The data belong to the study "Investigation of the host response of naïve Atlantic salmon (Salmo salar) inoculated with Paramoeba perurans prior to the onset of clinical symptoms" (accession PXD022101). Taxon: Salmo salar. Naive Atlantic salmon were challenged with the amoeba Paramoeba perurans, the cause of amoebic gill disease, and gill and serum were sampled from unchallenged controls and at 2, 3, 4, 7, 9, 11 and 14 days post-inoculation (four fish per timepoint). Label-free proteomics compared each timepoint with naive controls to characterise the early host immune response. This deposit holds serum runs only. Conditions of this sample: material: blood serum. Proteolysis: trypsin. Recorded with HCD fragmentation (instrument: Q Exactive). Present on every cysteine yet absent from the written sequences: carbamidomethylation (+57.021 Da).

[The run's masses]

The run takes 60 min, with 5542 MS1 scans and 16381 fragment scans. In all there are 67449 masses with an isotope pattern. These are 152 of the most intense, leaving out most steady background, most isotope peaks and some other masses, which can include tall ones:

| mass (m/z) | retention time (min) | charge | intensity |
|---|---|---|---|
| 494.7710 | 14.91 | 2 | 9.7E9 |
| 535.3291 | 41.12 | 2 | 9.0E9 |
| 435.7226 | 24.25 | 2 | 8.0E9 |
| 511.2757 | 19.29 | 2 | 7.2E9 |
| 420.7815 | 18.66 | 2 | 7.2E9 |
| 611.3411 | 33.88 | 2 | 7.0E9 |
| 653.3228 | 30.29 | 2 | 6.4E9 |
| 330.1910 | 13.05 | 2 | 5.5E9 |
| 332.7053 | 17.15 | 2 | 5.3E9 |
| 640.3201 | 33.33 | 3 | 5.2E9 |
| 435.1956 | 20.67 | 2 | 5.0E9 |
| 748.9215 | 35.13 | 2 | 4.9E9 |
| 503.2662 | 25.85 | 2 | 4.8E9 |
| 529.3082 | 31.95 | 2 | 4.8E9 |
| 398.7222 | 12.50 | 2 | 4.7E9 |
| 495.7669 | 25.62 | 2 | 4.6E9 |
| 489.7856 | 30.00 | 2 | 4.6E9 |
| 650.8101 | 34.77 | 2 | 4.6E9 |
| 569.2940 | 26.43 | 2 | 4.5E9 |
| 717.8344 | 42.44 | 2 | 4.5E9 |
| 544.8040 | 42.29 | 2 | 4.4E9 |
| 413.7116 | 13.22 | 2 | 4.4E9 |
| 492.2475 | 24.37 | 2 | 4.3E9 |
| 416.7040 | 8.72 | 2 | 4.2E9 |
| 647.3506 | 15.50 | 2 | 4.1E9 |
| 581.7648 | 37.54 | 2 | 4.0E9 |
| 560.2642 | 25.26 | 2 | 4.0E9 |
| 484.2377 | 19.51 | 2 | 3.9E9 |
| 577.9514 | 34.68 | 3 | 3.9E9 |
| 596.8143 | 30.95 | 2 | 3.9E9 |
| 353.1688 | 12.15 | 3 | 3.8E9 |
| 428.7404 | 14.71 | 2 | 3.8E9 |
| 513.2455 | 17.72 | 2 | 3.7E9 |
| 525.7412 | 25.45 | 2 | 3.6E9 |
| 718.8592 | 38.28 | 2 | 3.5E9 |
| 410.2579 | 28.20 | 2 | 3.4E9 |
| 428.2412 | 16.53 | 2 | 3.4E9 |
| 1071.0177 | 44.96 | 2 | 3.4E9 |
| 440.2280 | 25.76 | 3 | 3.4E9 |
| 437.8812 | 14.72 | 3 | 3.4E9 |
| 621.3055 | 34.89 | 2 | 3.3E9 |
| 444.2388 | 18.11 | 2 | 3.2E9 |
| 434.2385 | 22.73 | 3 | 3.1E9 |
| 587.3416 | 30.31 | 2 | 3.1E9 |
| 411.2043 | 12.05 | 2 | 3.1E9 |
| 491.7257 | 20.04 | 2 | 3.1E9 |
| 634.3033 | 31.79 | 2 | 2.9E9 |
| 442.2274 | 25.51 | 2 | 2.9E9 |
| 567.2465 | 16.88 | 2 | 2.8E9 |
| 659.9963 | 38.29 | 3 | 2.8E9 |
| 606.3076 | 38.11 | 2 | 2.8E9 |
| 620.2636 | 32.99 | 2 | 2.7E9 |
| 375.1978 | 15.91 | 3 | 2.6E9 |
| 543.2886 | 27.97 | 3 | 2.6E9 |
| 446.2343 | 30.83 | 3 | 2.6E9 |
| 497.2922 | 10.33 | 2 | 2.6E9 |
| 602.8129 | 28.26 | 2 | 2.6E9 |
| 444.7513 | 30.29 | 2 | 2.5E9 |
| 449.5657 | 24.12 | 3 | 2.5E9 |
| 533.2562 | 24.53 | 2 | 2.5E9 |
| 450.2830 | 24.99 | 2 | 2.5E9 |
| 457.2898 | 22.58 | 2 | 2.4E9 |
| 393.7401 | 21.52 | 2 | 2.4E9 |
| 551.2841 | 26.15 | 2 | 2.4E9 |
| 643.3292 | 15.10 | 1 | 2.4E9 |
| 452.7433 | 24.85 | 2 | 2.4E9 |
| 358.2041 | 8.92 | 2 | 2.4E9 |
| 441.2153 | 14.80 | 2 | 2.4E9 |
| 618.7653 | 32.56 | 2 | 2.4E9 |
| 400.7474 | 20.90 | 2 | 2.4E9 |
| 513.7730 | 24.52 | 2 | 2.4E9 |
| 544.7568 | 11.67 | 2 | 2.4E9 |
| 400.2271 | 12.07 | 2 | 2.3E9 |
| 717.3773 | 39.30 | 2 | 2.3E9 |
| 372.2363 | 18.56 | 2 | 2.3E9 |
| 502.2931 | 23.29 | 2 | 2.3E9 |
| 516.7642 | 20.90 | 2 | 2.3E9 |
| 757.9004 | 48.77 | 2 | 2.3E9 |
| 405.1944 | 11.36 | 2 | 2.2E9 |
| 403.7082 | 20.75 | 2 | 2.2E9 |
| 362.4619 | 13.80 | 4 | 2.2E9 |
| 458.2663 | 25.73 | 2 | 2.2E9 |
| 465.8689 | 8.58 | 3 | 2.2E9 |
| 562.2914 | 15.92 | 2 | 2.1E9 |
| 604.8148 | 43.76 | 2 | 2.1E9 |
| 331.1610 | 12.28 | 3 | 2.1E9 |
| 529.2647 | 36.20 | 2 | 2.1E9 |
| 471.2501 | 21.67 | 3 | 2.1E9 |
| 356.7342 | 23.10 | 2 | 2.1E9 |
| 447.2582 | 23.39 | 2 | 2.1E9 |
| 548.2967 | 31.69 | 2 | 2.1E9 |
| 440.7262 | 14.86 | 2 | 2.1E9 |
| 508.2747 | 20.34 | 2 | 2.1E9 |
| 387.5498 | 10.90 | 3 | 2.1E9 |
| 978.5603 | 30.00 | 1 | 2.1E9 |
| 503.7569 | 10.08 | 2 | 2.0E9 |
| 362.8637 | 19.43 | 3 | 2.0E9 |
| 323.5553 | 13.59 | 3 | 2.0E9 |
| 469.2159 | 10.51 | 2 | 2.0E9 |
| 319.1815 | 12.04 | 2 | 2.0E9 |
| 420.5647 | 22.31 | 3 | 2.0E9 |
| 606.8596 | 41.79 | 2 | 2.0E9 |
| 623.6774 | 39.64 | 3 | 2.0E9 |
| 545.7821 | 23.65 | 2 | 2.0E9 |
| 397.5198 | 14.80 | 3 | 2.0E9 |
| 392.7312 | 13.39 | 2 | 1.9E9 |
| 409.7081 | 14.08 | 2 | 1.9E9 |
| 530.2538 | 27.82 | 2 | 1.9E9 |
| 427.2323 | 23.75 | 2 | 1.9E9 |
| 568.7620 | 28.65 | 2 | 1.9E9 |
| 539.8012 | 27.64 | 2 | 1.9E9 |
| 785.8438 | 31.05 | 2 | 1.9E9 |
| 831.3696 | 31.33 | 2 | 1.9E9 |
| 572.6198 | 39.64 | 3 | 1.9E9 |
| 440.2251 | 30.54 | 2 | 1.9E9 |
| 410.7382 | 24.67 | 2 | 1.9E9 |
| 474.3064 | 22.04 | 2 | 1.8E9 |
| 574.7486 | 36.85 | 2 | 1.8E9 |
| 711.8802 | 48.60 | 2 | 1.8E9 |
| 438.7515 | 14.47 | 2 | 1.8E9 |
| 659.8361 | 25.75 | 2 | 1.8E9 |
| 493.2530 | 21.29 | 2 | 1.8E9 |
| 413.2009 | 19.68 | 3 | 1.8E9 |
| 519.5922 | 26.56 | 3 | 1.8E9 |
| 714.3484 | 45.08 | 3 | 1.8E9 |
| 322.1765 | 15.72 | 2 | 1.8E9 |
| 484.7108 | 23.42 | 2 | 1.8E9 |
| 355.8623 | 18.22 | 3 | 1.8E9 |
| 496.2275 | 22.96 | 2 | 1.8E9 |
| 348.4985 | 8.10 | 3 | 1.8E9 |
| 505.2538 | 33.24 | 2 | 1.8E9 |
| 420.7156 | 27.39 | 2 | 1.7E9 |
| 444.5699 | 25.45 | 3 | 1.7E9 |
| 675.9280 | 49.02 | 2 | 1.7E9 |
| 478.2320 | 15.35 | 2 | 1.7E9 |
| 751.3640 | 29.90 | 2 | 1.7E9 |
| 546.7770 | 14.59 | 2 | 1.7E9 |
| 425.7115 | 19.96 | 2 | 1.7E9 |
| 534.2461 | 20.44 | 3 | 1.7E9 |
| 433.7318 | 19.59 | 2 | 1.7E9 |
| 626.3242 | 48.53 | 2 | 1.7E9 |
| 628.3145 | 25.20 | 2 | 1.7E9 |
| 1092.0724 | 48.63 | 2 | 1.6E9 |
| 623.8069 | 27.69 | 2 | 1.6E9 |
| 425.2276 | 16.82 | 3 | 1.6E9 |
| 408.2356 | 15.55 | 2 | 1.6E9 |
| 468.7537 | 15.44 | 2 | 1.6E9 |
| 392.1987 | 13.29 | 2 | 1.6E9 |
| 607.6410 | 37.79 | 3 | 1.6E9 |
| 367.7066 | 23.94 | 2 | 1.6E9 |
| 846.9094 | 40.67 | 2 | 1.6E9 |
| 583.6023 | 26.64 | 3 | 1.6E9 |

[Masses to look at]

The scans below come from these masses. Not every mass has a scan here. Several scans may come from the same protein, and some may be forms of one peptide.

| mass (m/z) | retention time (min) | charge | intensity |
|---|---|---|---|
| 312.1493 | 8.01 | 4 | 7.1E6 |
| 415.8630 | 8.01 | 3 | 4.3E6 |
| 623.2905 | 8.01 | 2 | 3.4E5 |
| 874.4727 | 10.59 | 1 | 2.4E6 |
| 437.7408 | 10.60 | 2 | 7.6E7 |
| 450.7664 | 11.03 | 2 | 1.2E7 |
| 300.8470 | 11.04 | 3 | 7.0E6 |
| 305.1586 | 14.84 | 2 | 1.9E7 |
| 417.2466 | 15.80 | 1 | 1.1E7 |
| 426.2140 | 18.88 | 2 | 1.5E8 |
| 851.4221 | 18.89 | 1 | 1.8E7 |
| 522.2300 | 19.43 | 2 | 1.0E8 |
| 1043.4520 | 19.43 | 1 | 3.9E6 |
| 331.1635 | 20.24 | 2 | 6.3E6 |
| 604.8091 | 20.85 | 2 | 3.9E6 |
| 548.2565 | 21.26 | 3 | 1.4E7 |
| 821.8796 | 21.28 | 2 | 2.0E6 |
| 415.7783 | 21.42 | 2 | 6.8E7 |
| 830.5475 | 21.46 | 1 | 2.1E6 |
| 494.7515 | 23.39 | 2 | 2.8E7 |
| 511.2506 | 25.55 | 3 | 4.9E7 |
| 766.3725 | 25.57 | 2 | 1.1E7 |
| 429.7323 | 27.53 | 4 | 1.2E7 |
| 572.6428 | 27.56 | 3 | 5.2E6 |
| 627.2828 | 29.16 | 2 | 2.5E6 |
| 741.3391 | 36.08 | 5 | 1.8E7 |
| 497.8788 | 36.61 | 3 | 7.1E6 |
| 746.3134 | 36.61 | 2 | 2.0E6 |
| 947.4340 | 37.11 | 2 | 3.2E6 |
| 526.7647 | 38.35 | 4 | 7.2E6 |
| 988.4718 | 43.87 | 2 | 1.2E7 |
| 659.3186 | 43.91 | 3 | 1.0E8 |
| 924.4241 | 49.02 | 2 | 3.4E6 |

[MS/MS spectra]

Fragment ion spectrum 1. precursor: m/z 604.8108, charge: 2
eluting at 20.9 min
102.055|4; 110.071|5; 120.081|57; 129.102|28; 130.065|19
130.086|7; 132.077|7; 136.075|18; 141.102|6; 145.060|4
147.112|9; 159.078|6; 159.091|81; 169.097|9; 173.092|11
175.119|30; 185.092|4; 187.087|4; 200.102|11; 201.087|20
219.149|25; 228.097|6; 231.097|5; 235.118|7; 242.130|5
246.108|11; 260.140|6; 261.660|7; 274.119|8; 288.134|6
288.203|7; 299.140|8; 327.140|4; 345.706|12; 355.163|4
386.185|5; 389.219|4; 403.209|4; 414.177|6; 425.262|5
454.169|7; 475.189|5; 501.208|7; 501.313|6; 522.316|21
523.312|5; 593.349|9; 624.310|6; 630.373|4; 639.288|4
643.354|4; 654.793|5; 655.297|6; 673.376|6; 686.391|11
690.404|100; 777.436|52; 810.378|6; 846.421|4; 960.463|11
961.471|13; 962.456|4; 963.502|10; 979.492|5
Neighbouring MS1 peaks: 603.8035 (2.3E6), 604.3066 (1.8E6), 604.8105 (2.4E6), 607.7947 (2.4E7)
Assignment: SGTWSPAPHIR
Reliability: confident
Source protein: C3/C5 convertase (LOC106602980, A0A1S3RH23)
Fragment ions: 690.404 y6, 159.091 W immonium, 777.436 y7, 175.119 y1, 522.316 y4, 345.706 y6^2+, 246.108 b3, 593.349 y5, 169.097 internal PA, 274.119 internal WS, 235.118 internal PH, 501.208 b5-H2O, 288.203 y2, 414.177 b4-H2O, 228.097 b3-H2O, 141.102 internal PA-CO, 673.376 y6-NH3, 288.134 internal TW, 159.078 internal GT, 260.140 internal TW-CO, 425.262 y3, 110.071 H immonium, 185.092 internal SP, 389.219 y7^2+, 145.060 b2, 403.209 internal PAPH

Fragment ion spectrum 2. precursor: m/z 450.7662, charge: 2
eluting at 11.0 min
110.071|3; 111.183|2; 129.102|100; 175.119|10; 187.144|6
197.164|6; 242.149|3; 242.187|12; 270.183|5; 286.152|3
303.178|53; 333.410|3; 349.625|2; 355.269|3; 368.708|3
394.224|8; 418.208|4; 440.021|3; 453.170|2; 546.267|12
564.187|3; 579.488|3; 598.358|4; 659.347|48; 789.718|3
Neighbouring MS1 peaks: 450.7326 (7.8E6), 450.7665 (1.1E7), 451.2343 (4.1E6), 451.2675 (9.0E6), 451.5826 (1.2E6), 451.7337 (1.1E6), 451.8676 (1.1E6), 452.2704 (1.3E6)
Assignment: LKLQDQR
Reliability: confident
Source protein: C3/C5 convertase (LOC106602980, A0A1S3RH23)
Fragment ions: 303.178 y2, 659.347 y5, 242.187 b2, 546.267 y4, 175.119 y1, 394.224 y6^2+, 418.208 y3, 598.358 b5, 242.149 internal LQ, 286.152 y2-NH3, 355.269 b3

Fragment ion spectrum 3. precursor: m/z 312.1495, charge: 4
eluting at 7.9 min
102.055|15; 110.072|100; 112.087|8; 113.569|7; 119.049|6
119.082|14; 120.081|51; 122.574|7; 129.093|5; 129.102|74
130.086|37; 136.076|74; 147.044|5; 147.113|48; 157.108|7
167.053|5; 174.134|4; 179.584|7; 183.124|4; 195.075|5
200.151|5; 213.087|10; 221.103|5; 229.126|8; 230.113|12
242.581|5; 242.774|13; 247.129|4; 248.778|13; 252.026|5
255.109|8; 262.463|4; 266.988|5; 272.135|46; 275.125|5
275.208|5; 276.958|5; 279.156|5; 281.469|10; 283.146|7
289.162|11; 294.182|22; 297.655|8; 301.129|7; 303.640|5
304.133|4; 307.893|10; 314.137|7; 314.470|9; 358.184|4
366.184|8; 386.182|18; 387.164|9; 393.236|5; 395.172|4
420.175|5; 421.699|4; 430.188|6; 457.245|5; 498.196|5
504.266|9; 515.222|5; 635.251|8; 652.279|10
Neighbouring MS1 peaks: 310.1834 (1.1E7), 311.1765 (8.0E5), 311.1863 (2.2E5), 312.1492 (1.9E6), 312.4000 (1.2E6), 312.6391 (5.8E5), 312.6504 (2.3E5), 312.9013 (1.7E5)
Assignment: RDNEHHYFK
Reliability: confident
Source protein: C3/C5 convertase (LOC106602980, A0A1S3RH23)
Fragment ions: 110.072 H immonium, 129.102 y1-H2O, 136.076 Y immonium, 120.081 F immonium, 147.113 y1, 272.135 b2, 130.086 y1-NH3, 294.182 y2, 386.182 b3, 102.055 E immonium, 652.279 b5, 307.893 prec-NH3^4+, 297.655 y4^2+, 366.184 y5^2+, 112.087 R-NH3 immonium, 635.251 b5-NH3, 255.109 b2-NH3, 229.126 y3^2+, 301.129 internal HY, 275.125 internal HH, 498.196 b4-NH3, 457.245 y3, 515.222 b4, 421.699 y6-H2O^2+, 395.172 b6^2+, 247.129 internal HH-CO, 358.184 a3

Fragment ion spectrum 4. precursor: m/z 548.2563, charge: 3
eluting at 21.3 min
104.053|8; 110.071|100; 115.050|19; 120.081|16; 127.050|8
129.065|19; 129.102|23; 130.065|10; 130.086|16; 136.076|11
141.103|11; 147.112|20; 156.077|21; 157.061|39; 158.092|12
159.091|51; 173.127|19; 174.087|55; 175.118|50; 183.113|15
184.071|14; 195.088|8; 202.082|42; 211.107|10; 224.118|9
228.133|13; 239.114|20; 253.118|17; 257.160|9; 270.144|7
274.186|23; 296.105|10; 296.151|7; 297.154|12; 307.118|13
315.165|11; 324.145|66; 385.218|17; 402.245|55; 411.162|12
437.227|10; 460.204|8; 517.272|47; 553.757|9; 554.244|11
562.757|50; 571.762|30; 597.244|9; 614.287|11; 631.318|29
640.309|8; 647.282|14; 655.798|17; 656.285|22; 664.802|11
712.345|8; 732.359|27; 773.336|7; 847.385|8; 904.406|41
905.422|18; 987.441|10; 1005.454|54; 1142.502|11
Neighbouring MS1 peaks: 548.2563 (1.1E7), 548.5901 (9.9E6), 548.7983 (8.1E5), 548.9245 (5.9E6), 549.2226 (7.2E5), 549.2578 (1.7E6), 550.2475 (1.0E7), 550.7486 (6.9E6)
Assignment: NSLWHTGDTNDQVR
Reliability: confident
Source protein: Thrombospondin-4a (thbs4a, A0A1S3PF42)
Fragment ions: 110.071 H immonium, 324.145 internal WH, 402.245 y3, 174.087 a2, 1005.454 y9, 159.091 W immonium, 175.118 y1, 562.757 y10-H2O^2+, 517.272 y4, 202.082 b2, 904.406 y8, 571.762 y10^2+, 631.318 y5, 732.359 y6, 274.186 y2, 656.285 y11-NH3^2+, 239.114 internal HT, 655.798 y11-H2O^2+, 385.218 y3-NH3, 184.071 b2-H2O, 228.133 internal QV, 297.154 b3-H2O, 158.092 y1-NH3, 411.162 internal HTGD, 664.802 y11^2+, 315.165 b3, 1142.502 y10, 614.287 y5-NH3, 987.441 y9-H2O, 437.227 internal LWH, 257.160 y2-NH3, 712.345 y12-H2O^2+, 847.385 y7, 296.151 internal WH-CO

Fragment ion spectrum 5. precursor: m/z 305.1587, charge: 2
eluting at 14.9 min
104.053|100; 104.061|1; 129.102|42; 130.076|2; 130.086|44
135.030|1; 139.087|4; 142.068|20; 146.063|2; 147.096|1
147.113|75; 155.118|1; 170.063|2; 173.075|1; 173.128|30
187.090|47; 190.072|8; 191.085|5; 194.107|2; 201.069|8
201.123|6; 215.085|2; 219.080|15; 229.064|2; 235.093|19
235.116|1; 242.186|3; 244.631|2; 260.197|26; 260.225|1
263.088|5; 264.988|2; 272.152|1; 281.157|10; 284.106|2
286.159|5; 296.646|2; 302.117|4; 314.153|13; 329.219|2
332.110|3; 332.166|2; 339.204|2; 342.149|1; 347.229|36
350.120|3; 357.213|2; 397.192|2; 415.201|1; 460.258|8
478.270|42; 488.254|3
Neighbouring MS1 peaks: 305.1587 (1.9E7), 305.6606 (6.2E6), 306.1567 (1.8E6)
Assignment: no peptide assigned

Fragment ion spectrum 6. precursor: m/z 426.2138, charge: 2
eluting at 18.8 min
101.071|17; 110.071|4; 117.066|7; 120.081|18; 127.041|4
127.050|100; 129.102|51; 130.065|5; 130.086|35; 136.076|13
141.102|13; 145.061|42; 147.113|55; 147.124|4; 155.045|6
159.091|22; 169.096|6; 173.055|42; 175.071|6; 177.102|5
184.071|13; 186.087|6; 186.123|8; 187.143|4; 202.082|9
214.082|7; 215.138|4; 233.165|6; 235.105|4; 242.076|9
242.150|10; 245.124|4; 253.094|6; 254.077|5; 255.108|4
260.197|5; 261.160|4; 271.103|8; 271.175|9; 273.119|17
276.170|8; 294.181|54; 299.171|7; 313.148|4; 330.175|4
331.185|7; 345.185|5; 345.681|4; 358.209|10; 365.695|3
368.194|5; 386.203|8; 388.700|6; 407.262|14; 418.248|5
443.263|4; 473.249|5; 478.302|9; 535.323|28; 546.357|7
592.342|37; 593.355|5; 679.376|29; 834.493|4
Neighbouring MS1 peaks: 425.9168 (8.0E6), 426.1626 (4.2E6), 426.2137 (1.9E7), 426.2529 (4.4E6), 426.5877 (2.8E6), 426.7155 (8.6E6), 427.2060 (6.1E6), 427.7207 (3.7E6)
Assignment: GDSGGALFK
Reliability: fairly confident
Source protein: C3/C5 convertase (LOC106602980, A0A1S3RH23)
Fragment ions: 147.113 y1, 294.181 y2, 129.102 y1-H2O, 145.061 a2, 173.055 b2, 592.342 y6, 130.086 y1-NH3, 679.376 y7, 535.323 y5, 120.081 F immonium, 273.119 internal SGGA, 407.262 y3, 184.071 internal SGG-H2O, 242.150 internal GAL, 478.302 y4, 242.076 b3-H2O, 202.082 internal SGG, 276.170 y2-H2O, 331.185 y7-H2O^2+, 299.171 internal GGAL, 233.165 internal LF-CO, 388.700 y8-H2O^2+, 186.087 internal GGA, 155.045 b2-H2O, 261.160 internal LF

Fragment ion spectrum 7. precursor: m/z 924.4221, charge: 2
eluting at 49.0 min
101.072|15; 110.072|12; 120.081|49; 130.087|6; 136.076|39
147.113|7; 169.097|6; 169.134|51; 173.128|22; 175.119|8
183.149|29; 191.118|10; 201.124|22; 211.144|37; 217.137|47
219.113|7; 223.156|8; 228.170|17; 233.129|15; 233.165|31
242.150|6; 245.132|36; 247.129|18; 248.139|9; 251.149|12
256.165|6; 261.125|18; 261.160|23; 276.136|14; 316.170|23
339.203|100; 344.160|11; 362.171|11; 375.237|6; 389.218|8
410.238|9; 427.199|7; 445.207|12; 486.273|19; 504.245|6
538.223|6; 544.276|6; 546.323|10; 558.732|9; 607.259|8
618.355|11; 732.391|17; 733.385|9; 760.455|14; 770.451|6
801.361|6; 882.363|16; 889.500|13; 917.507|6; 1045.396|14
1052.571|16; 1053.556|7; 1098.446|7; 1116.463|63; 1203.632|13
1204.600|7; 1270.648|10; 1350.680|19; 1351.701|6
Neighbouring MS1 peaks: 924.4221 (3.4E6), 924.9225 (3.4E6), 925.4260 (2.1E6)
Assignment: HLGDDTQDYAPLQFLD
Reliability: leaning
Source protein: C3/C5 convertase (LOC106602980, A0A1S3RH23), if the peptide is right
Fragment ions: 339.203 internal PLQ, 1116.463 b10, 120.081 F immonium, 136.076 Y immonium, 486.273 internal PLQF, 247.129 y2, 732.391 y6, 882.363 b8, 101.072 Q immonium, 251.149 b2, 110.072 H immonium, 558.732 b10^2+, 410.238 internal APLQ, 389.218 internal LQF, 223.156 a2, 607.259 b11^2+, 1098.446 b10-H2O, 801.361 b14^2+, 538.223 b5, 504.245 y4-H2O

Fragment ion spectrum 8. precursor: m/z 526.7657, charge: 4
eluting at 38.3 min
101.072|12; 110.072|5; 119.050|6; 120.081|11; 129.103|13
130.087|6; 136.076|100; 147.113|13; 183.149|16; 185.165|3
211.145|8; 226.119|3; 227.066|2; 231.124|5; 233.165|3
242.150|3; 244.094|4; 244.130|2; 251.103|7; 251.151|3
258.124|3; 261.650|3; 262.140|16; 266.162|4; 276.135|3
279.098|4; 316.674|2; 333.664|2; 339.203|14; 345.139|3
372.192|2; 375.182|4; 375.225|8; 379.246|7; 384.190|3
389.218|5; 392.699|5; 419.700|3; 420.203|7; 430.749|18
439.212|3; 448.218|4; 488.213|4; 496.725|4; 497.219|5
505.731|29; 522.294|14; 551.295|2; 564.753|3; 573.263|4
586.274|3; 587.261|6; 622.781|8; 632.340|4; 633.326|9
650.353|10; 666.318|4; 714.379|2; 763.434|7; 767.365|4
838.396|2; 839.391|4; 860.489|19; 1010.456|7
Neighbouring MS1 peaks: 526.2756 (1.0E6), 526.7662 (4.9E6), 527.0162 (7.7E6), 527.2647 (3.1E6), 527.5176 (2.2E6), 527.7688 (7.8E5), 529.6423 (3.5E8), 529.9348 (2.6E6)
Assignment: KHLGDDTQDYAPLQFLDK
Reliability: confident
Source protein: C3/C5 convertase (LOC106602980, A0A1S3RH23)
Fragment ions: 136.076 Y immonium, 505.731 b9^2+, 860.489 y7, 430.749 y7^2+, 262.140 y2, 183.149 internal PL-CO, 339.203 internal PLQ, 522.294 y4, 129.103 y1-H2O, 147.113 y1, 101.072 Q immonium, 120.081 F immonium, 650.353 y5, 633.326 y5-NH3, 622.781 b11^2+, 375.225 y3, 211.145 internal PL, 251.103 internal DY-CO, 379.246 b3, 1010.456 b9, 763.434 y6, 130.087 y1-NH3, 587.261 b10^2+, 497.219 b9-NH3^2+, 389.218 internal LQF, 110.072 H immonium, 448.218 b8^2+, 266.162 b2, 496.725 b9-H2O^2+, 375.182 b7-H2O^2+, 632.340 y5-H2O, 244.094 internal QD, 666.318 b6, 767.365 b7, 279.098 internal DY, 276.135 internal QF, 384.190 b7^2+, 261.650 y4^2+, 251.151 internal HL, 345.139 internal DTQ, 439.212 b8-H2O^2+, 242.150 internal LQ, 714.379 internal PLQFLD, 244.130 y2-H2O, 551.295 b5, 316.674 y5-H2O^2+, 333.664 b6^2+

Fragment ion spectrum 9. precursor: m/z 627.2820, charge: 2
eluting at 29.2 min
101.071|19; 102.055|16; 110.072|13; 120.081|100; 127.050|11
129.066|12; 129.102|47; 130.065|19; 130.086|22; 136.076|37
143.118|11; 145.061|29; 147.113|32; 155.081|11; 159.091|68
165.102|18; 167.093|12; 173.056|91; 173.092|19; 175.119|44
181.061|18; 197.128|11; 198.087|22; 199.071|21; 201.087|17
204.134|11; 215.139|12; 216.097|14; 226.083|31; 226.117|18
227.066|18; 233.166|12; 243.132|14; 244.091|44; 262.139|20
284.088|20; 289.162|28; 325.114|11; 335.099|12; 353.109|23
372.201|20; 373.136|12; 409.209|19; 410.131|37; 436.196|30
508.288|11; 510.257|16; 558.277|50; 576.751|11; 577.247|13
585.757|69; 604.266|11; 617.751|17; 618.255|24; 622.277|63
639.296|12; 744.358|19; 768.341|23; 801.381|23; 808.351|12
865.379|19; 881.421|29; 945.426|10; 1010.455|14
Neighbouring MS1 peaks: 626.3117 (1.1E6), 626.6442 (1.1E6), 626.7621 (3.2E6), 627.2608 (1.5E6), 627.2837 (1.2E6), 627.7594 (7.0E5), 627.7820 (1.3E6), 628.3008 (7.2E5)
Assignment: DGAELEETFDK
Reliability: confident
Source protein: C3/C5 convertase (LOC106602980, A0A1S3RH23)
Fragment ions: 120.081 F immonium, 173.056 b2, 622.277 y5-NH3, 129.102 y1-H2O, 244.091 b3, 147.113 y1, 226.083 b3-H2O, 145.061 a2, 881.421 y7, 768.341 y6, 130.086 y1-NH3, 262.139 y2, 409.209 y3, 510.257 y4, 102.055 E immonium, 1010.455 y8, 216.097 a3, 373.136 b4, 639.296 y5

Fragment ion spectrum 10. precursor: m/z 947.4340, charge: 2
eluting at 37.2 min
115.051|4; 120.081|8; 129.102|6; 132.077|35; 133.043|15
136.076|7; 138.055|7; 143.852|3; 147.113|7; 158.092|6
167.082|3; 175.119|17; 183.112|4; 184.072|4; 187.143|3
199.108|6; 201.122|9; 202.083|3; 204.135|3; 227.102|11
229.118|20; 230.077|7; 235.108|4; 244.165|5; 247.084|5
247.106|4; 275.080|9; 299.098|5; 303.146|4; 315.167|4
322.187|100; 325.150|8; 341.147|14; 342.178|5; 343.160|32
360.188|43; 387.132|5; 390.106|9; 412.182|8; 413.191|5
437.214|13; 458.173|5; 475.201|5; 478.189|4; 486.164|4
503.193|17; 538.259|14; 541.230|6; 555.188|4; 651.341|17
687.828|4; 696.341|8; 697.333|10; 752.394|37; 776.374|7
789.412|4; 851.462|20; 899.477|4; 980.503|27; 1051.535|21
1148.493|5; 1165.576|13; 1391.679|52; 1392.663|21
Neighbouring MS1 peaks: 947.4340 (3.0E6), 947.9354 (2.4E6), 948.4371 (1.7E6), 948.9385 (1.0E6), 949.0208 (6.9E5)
Assignment: IDNCPENAEVTLTDFR
Reliability: confident
Source protein: Thrombospondin-4a (thbs4a, A0A1S3PF42)
Fragment ions: 322.187 y2, 1391.679 y12, 752.394 y6, 343.160 b3, 980.503 y8, 1051.535 y9, 851.462 y7, 229.118 b2, 503.193 b4, 175.119 y1, 651.341 y5, 133.043 C(cam) immonium, 341.147 internal PEN, 538.259 y4, 437.214 y3, 1165.576 y10, 227.102 internal PE, 275.080 internal NC, 390.106 internal DNC, 201.122 a2, 120.081 F immonium, 412.182 internal PENA, 325.150 b3-H2O, 696.341 y12^2+, 230.077 internal DN, 199.108 internal PE-CO, 158.092 y1-NH3, 387.132 internal CPE, 247.084 internal NC-CO, 315.167 a3, 486.164 b4-NH3, 687.828 y12-NH3^2+, 202.083 internal DN-CO

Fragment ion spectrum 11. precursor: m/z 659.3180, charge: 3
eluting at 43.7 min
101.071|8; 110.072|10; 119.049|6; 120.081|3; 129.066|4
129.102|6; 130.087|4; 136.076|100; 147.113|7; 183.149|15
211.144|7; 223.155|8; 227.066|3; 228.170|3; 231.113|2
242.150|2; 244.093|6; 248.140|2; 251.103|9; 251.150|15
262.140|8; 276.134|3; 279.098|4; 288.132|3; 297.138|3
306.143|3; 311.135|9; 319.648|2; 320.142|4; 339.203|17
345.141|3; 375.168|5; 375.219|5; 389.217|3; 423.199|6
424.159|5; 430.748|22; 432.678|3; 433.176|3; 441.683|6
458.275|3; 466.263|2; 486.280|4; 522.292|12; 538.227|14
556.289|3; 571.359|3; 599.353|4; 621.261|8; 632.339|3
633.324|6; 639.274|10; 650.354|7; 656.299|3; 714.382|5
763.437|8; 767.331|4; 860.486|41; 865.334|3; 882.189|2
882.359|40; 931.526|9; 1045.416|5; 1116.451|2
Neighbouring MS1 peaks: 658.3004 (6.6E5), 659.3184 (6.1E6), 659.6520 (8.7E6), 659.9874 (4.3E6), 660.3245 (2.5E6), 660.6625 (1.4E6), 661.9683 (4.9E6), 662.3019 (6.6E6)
Against scan 8, the neutral mass is about 128.10 Da lighter. Shared peaks include that scan's y1, y2, y4, y5, y6, y7 and y7^2+. Moved by the same mass, divided by the ion's charge: that scan's b3 to 251.150 (b2 here), b5 to 423.199 (b4 here), b6 to 538.227 (b5 here), b7 to 639.274 (b6 here), b7^2+ to 320.142 (b6^2+ here).
Assignment: HLGDDTQDYAPLQFLDK
Reliability: confident
Source protein: C3/C5 convertase (LOC106602980, A0A1S3RH23)
Fragment ions: 136.076 Y immonium, 860.486 y7, 882.359 b8, 430.748 y7^2+, 339.203 internal PLQ, 183.149 internal PL-CO, 251.150 b2, 538.227 b5, 522.292 y4, 110.072 H immonium, 639.274 b6, 931.526 y8, 311.135 b6-H2O^2+, 251.103 internal DY-CO, 262.140 y2, 223.155 a2, 763.437 y6, 101.071 Q immonium, 621.261 b6-H2O, 147.113 y1, 211.144 internal PL, 650.354 y5, 244.093 internal QD, 441.683 b8^2+, 423.199 b4, 633.324 y5-NH3, 129.102 y1-H2O, 714.382 internal PLQFLD, 1045.416 b9, 375.168 b7-H2O^2+, 130.087 y1-NH3, 767.331 b7, 599.353 internal PLQFL, 320.142 b6^2+, 279.098 internal DY, 389.217 internal LQF, 865.334 b8-NH3, 433.176 b8-H2O^2+ isotope, 120.081 F immonium, 276.134 internal QF, 432.678 b8-H2O^2+, 632.339 y5-H2O, 345.141 internal DTQ, 466.263 y8^2+, 1116.451 b10, 248.140 internal QF-CO, 242.150 internal LQ

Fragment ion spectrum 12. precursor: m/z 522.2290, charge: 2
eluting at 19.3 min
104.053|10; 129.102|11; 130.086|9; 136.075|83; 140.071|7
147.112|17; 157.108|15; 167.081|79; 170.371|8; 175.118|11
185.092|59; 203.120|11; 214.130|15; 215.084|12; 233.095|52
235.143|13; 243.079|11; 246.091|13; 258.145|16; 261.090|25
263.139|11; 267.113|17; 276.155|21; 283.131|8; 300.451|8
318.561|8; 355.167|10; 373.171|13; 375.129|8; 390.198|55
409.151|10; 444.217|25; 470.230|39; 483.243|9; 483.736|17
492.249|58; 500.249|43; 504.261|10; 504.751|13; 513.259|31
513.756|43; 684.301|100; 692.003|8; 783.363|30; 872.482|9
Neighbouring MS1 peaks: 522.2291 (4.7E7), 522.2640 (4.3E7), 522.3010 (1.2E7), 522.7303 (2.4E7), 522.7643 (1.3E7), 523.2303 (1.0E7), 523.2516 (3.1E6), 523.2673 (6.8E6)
Assignment: EMVYMNEK
Reliability: confident
Source protein: C3/C5 convertase (LOC106602980, A0A1S3RH23)
Fragment ions: 684.301 y5, 136.075 Y immonium, 390.198 y3, 233.095 a2, 783.363 y6, 261.090 b2, 276.155 y2, 147.112 y1, 258.145 y2-H2O, 246.091 internal MN, 235.143 internal VY-CO, 373.171 y3-NH3, 129.102 y1-H2O, 243.079 b2-H2O, 263.139 internal VY, 409.151 internal YMN, 104.053 M immonium, 130.086 y1-NH3, 375.129 internal MNE

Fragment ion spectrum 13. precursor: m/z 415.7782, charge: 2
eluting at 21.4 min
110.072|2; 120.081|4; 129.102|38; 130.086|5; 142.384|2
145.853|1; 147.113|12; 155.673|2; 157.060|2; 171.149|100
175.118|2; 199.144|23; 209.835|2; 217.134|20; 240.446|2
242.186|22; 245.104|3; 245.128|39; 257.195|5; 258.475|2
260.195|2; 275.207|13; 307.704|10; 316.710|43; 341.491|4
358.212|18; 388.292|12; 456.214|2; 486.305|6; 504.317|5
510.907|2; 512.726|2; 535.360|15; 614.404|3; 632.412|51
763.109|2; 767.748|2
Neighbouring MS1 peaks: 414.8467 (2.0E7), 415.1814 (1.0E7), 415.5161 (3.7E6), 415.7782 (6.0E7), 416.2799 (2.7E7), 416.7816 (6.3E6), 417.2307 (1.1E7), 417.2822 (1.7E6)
Assignment: VVPFLKK
Reliability: fairly confident
Source protein: C3/C5 convertase (LOC106602980, A0A1S3RH23)
Fragment ions: 171.149 a2, 632.412 y5, 316.710 y5^2+, 245.128 internal PF, 129.102 y1-H2O, 199.144 b2, 242.186 internal LK, 217.134 internal PF-CO, 358.212 internal PFL, 535.360 y4, 275.207 y2, 147.113 y1, 388.292 y3, 486.305 internal PFLK, 130.086 y1-NH3, 257.195 y2-H2O, 120.081 F immonium

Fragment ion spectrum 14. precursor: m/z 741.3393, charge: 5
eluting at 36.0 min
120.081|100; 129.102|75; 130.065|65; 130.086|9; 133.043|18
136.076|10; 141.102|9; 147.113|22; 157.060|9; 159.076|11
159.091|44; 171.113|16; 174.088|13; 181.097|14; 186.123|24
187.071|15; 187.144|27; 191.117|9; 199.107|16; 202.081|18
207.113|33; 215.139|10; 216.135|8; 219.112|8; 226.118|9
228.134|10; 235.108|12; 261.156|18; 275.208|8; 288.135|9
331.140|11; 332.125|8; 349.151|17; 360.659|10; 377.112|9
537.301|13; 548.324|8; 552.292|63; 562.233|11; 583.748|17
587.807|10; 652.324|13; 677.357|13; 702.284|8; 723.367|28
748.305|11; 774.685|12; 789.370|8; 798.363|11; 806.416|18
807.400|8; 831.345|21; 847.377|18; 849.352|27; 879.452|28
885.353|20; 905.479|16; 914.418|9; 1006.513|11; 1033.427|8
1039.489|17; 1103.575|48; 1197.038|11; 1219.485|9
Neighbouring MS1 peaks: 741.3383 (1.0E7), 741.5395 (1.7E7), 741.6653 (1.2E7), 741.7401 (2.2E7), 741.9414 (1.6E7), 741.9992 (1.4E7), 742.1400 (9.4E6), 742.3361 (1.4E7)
Assignment: no reliable match

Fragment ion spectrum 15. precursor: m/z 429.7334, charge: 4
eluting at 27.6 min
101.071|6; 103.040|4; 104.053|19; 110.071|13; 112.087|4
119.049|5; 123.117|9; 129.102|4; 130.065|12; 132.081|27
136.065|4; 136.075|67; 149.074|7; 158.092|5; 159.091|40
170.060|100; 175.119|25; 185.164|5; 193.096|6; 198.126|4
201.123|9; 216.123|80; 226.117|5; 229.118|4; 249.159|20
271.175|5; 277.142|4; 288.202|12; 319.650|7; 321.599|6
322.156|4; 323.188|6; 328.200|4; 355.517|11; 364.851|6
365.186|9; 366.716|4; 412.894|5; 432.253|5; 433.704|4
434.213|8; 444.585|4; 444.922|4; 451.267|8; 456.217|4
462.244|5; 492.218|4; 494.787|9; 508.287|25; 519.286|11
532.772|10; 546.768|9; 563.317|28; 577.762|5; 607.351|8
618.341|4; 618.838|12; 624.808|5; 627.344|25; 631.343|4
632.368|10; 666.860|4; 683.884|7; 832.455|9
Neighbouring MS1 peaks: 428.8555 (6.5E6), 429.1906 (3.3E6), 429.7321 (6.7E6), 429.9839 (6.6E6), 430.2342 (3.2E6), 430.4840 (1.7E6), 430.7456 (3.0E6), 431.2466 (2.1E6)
Assignment: WYLQHRPQVGYIR
Reliability: confident
Source protein: Thrombospondin-4a (thbs4a, A0A1S3PF42)
Fragment ions: 136.075 Y immonium, 159.091 W immonium, 563.317 y9^2+, 627.344 y10^2+, 508.287 y4, 175.119 y1, 110.071 H immonium, 288.202 y2, 618.838 y10-NH3^2+, 494.787 y8^2+, 832.455 y7, 546.768 b8-NH3^2+, 451.267 y3, 434.213 b6-NH3^2+, 607.351 y5, 683.884 y11^2+, 101.071 Q immonium, 226.117 internal PQ, 624.808 b10-NH3^2+, 158.092 y1-NH3, 271.175 y2-NH3, 322.156 a2, 112.087 R-NH3 immonium

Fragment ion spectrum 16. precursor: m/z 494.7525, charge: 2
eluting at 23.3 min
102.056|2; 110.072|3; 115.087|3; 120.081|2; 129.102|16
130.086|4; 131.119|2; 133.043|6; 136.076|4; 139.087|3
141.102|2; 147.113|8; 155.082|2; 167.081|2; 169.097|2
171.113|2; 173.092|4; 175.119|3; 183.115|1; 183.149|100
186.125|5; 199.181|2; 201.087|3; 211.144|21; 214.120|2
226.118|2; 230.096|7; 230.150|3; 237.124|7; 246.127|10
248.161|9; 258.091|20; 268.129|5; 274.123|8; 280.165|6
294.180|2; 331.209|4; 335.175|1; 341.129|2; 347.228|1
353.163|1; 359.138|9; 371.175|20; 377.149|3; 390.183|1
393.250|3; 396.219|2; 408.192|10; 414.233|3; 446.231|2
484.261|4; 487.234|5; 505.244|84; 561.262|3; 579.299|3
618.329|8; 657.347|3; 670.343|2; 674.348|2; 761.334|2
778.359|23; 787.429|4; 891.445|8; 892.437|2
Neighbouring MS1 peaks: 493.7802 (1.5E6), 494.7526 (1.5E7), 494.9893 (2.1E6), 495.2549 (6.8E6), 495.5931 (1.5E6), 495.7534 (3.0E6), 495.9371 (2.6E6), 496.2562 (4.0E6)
Assignment: PICIPCTK
Reliability: tentative
Also possible: PICLPCTK (tentative)
Source protein: C3/C5 convertase (LOC106602980, A0A1S3RH23)
Fragment ions, taking the likeliest candidate: 183.149 a2, 505.244 y4, 778.359 y6, 211.144 b2, 371.175 b3, 258.091 internal PC, 129.102 y1-H2O, 246.127 internal IC-CO, 408.192 y3, 359.138 internal PCT, 248.161 y2, 618.329 y5, 274.123 internal IC, 891.445 y7, 147.113 y1, 230.096 internal PC-CO, 133.043 C(cam) immonium, 487.234 y4-H2O, 484.261 b4, 130.086 y1-NH3, 230.150 y2-H2O, 341.129 internal PCT-H2O, 761.334 y6-NH3, 353.163 b3-H2O, 390.183 y3-H2O

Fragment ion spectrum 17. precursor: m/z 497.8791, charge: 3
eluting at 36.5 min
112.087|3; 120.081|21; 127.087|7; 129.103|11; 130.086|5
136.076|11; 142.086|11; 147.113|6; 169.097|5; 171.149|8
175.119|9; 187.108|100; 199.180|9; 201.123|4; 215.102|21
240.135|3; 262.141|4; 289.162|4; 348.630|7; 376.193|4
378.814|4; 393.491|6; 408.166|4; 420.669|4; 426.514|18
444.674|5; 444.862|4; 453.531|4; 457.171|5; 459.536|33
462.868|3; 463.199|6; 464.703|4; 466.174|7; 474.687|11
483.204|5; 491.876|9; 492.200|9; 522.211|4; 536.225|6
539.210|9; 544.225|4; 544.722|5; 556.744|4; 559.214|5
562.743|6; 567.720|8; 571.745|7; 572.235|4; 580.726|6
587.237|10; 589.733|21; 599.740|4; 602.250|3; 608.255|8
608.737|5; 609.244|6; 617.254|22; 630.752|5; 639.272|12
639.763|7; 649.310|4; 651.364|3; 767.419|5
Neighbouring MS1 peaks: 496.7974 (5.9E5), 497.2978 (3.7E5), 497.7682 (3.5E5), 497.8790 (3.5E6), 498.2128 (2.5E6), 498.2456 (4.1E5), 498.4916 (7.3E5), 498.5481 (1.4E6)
Assignment: DVVTENFLCSGGR and a calcium ion in place of two protons (+37.947 Da), position not fixed by the fragments
Reliability: fairly confident
Source protein: C3/C5 convertase (LOC106602980, A0A1S3RH23)
Fragment ions: 187.108 a2, 459.536 y12^3+, 589.733 y10^2+, 120.081 F immonium, 215.102 b2, 426.514 y11^3+, 639.272 y11^2+, 492.200 prec-NH3^3+, 539.210 y9^2+, 491.876 prec-H2O^3+, 175.119 y1, 580.726 y10-H2O^2+, 536.225 y5, 393.491 y10^3+, 630.752 y11-NH3^2+, 201.123 internal VT, 376.193 y4, 289.162 y3, 649.310 y6, 112.087 R-NH3 immonium

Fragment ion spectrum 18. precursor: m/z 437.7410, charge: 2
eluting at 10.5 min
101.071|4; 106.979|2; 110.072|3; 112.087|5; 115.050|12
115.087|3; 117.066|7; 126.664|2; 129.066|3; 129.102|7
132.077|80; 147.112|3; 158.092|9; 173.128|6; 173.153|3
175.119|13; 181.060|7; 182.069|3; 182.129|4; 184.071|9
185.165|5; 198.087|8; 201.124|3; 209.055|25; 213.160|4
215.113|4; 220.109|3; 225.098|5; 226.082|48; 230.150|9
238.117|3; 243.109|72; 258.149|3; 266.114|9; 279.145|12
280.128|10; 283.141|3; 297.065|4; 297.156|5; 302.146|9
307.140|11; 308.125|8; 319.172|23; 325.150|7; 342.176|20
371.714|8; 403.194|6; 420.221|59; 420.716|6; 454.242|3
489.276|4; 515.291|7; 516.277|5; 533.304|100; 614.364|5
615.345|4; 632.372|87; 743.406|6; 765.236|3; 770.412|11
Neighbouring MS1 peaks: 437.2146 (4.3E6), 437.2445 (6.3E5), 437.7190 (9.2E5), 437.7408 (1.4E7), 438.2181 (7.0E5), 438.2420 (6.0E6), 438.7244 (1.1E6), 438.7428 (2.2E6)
Assignment: NQVLTGSR
Reliability: confident
Source protein: C3/C5 convertase (LOC106602980, A0A1S3RH23)
Fragment ions: 533.304 y5, 632.372 y6, 243.109 b2, 420.221 y4, 226.082 b2-NH3, 319.172 y3, 342.176 b3, 175.119 y1, 302.146 y3-NH3, 158.092 y1-NH3, 371.714 y7-H2O^2+, 325.150 b3-NH3, 515.291 y5-H2O, 403.194 y4-NH3, 743.406 y7-NH3, 614.364 y6-H2O, 225.098 b2-H2O, 112.087 R-NH3 immonium, 516.277 y5-NH3, 185.165 internal VL-CO, 215.113 a2, 213.160 internal VL, 615.345 y6-NH3, 101.071 Q immonium, 258.149 y5-H2O^2+

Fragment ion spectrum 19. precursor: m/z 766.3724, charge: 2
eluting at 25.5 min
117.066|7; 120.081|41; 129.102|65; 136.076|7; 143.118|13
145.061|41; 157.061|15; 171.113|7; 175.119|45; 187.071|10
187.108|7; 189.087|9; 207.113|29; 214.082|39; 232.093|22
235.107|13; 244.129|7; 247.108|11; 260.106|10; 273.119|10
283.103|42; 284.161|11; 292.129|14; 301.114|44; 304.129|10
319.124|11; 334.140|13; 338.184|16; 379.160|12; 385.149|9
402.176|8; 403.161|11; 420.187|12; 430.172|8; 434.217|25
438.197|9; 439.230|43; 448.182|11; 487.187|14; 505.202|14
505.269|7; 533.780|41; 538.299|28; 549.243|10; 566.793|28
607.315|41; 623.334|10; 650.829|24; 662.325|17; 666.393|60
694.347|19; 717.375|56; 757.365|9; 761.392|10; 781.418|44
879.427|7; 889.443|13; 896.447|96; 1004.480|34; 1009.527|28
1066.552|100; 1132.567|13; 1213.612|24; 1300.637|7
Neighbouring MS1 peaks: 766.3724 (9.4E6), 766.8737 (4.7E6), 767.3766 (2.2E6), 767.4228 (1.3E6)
Assignment: SGSSFGIDDKVTYR
Reliability: fairly confident
Source protein: C3/C5 convertase (LOC106602980, A0A1S3RH23)
Fragment ions: 1066.552 y9, 896.447 y7, 666.393 y5, 175.119 y1, 781.418 y6, 301.114 b4-H2O, 439.230 y3, 145.061 b2, 120.081 F immonium, 533.780 y9^2+, 607.315 y10^2+, 214.082 b3-H2O, 207.113 internal SF-CO, 1009.527 y8, 538.299 y4, 650.829 y11^2+, 1213.612 y10, 232.093 b3, 694.347 y12^2+, 338.184 y2, 505.202 b6-H2O, 292.129 internal SFG, 235.107 internal SF, 143.118 internal GI-CO, 379.160 internal GSSF, 319.124 b4, 448.182 b5-H2O, 757.365 prec-H2O^2+, 244.129 internal DK, 879.427 y7-NH3, 171.113 internal GI, 136.076 Y immonium, 505.269 y8^2+, 117.066 a2

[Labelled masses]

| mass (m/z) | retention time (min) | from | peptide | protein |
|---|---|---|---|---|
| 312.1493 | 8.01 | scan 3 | RDNEHHYFK | C3/C5 convertase (A0A1S3RH23) |
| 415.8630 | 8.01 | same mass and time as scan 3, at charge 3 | RDNEHHYFK | C3/C5 convertase (A0A1S3RH23) |
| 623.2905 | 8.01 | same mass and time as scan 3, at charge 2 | RDNEHHYFK | C3/C5 convertase (A0A1S3RH23) |
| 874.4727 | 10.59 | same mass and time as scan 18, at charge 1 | NQVLTGSR | C3/C5 convertase (A0A1S3RH23) |
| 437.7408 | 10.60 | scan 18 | NQVLTGSR | C3/C5 convertase (A0A1S3RH23) |
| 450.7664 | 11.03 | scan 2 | LKLQDQR | C3/C5 convertase (A0A1S3RH23) |
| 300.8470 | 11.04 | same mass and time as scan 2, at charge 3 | LKLQDQR | C3/C5 convertase (A0A1S3RH23) |
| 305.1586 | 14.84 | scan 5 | unassigned | - |
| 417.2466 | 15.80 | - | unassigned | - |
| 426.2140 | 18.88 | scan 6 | GDSGGALFK | C3/C5 convertase (A0A1S3RH23) |
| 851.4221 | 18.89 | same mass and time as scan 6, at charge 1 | GDSGGALFK | C3/C5 convertase (A0A1S3RH23) |
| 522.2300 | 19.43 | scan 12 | EMVYMNEK | C3/C5 convertase (A0A1S3RH23) |
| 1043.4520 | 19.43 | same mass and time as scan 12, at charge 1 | EMVYMNEK | C3/C5 convertase (A0A1S3RH23) |
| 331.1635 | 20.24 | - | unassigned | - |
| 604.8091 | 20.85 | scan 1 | SGTWSPAPHIR | C3/C5 convertase (A0A1S3RH23) |
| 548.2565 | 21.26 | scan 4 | NSLWHTGDTNDQVR | thbs4a |
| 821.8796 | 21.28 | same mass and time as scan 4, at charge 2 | NSLWHTGDTNDQVR | thbs4a |
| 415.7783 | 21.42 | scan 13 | VVPFLKK | C3/C5 convertase (A0A1S3RH23) |
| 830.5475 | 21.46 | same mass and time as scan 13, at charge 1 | VVPFLKK | C3/C5 convertase (A0A1S3RH23) |
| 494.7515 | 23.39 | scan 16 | PICIPCTK (I or L uncertain) | C3/C5 convertase (A0A1S3RH23) |
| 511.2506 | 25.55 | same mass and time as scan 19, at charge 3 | SGSSFGIDDKVTYR | C3/C5 convertase (A0A1S3RH23) |
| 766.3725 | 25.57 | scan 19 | SGSSFGIDDKVTYR | C3/C5 convertase (A0A1S3RH23) |
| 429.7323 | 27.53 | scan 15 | WYLQHRPQVGYIR | thbs4a |
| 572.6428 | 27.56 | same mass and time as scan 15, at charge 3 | WYLQHRPQVGYIR | thbs4a |
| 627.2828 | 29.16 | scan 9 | DGAELEETFDK | C3/C5 convertase (A0A1S3RH23) |
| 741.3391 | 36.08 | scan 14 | unassigned | - |
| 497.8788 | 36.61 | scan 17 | DVVTENFLCSGGR and a calcium ion in place of two protons (+37.947 Da), position not fixed by the fragments | C3/C5 convertase (A0A1S3RH23) |
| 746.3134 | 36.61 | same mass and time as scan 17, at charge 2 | DVVTENFLCSGGR with a calcium ion in place of two protons (+37.947 Da) (unlocalised) | C3/C5 convertase (A0A1S3RH23) |
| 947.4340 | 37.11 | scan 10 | IDNCPENAEVTLTDFR | thbs4a |
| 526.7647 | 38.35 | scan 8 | KHLGDDTQDYAPLQFLDK | C3/C5 convertase (A0A1S3RH23) |
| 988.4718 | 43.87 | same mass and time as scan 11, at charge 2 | HLGDDTQDYAPLQFLDK | C3/C5 convertase (A0A1S3RH23) |
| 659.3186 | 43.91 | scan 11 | HLGDDTQDYAPLQFLDK | C3/C5 convertase (A0A1S3RH23) |
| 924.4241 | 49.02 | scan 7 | HLGDDTQDYAPLQFLD (uncertain) | C3/C5 convertase (A0A1S3RH23), if the peptide is right |

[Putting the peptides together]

- Scans 1, 2, 3, 6, 8, 9, 11, 12, 13, 16, 17, 18 and 19: 13 peptides of C3/C5 convertase (LOC106602980, A0A1S3RH23). These scans cover residues 75-85, 172-185, 401-408, 438-446, 449-459, 539-546, 588-595, 646-652, 672-684, 695-703 and 749-772 of its 772 residues. Scan 7 may belong here too.
- Scans 4, 10 and 15: 3 peptides of Thrombospondin-4a (thbs4a, A0A1S3PF42). These scans cover residues 705-720, 840-853 and 872-884 of its 946 residues.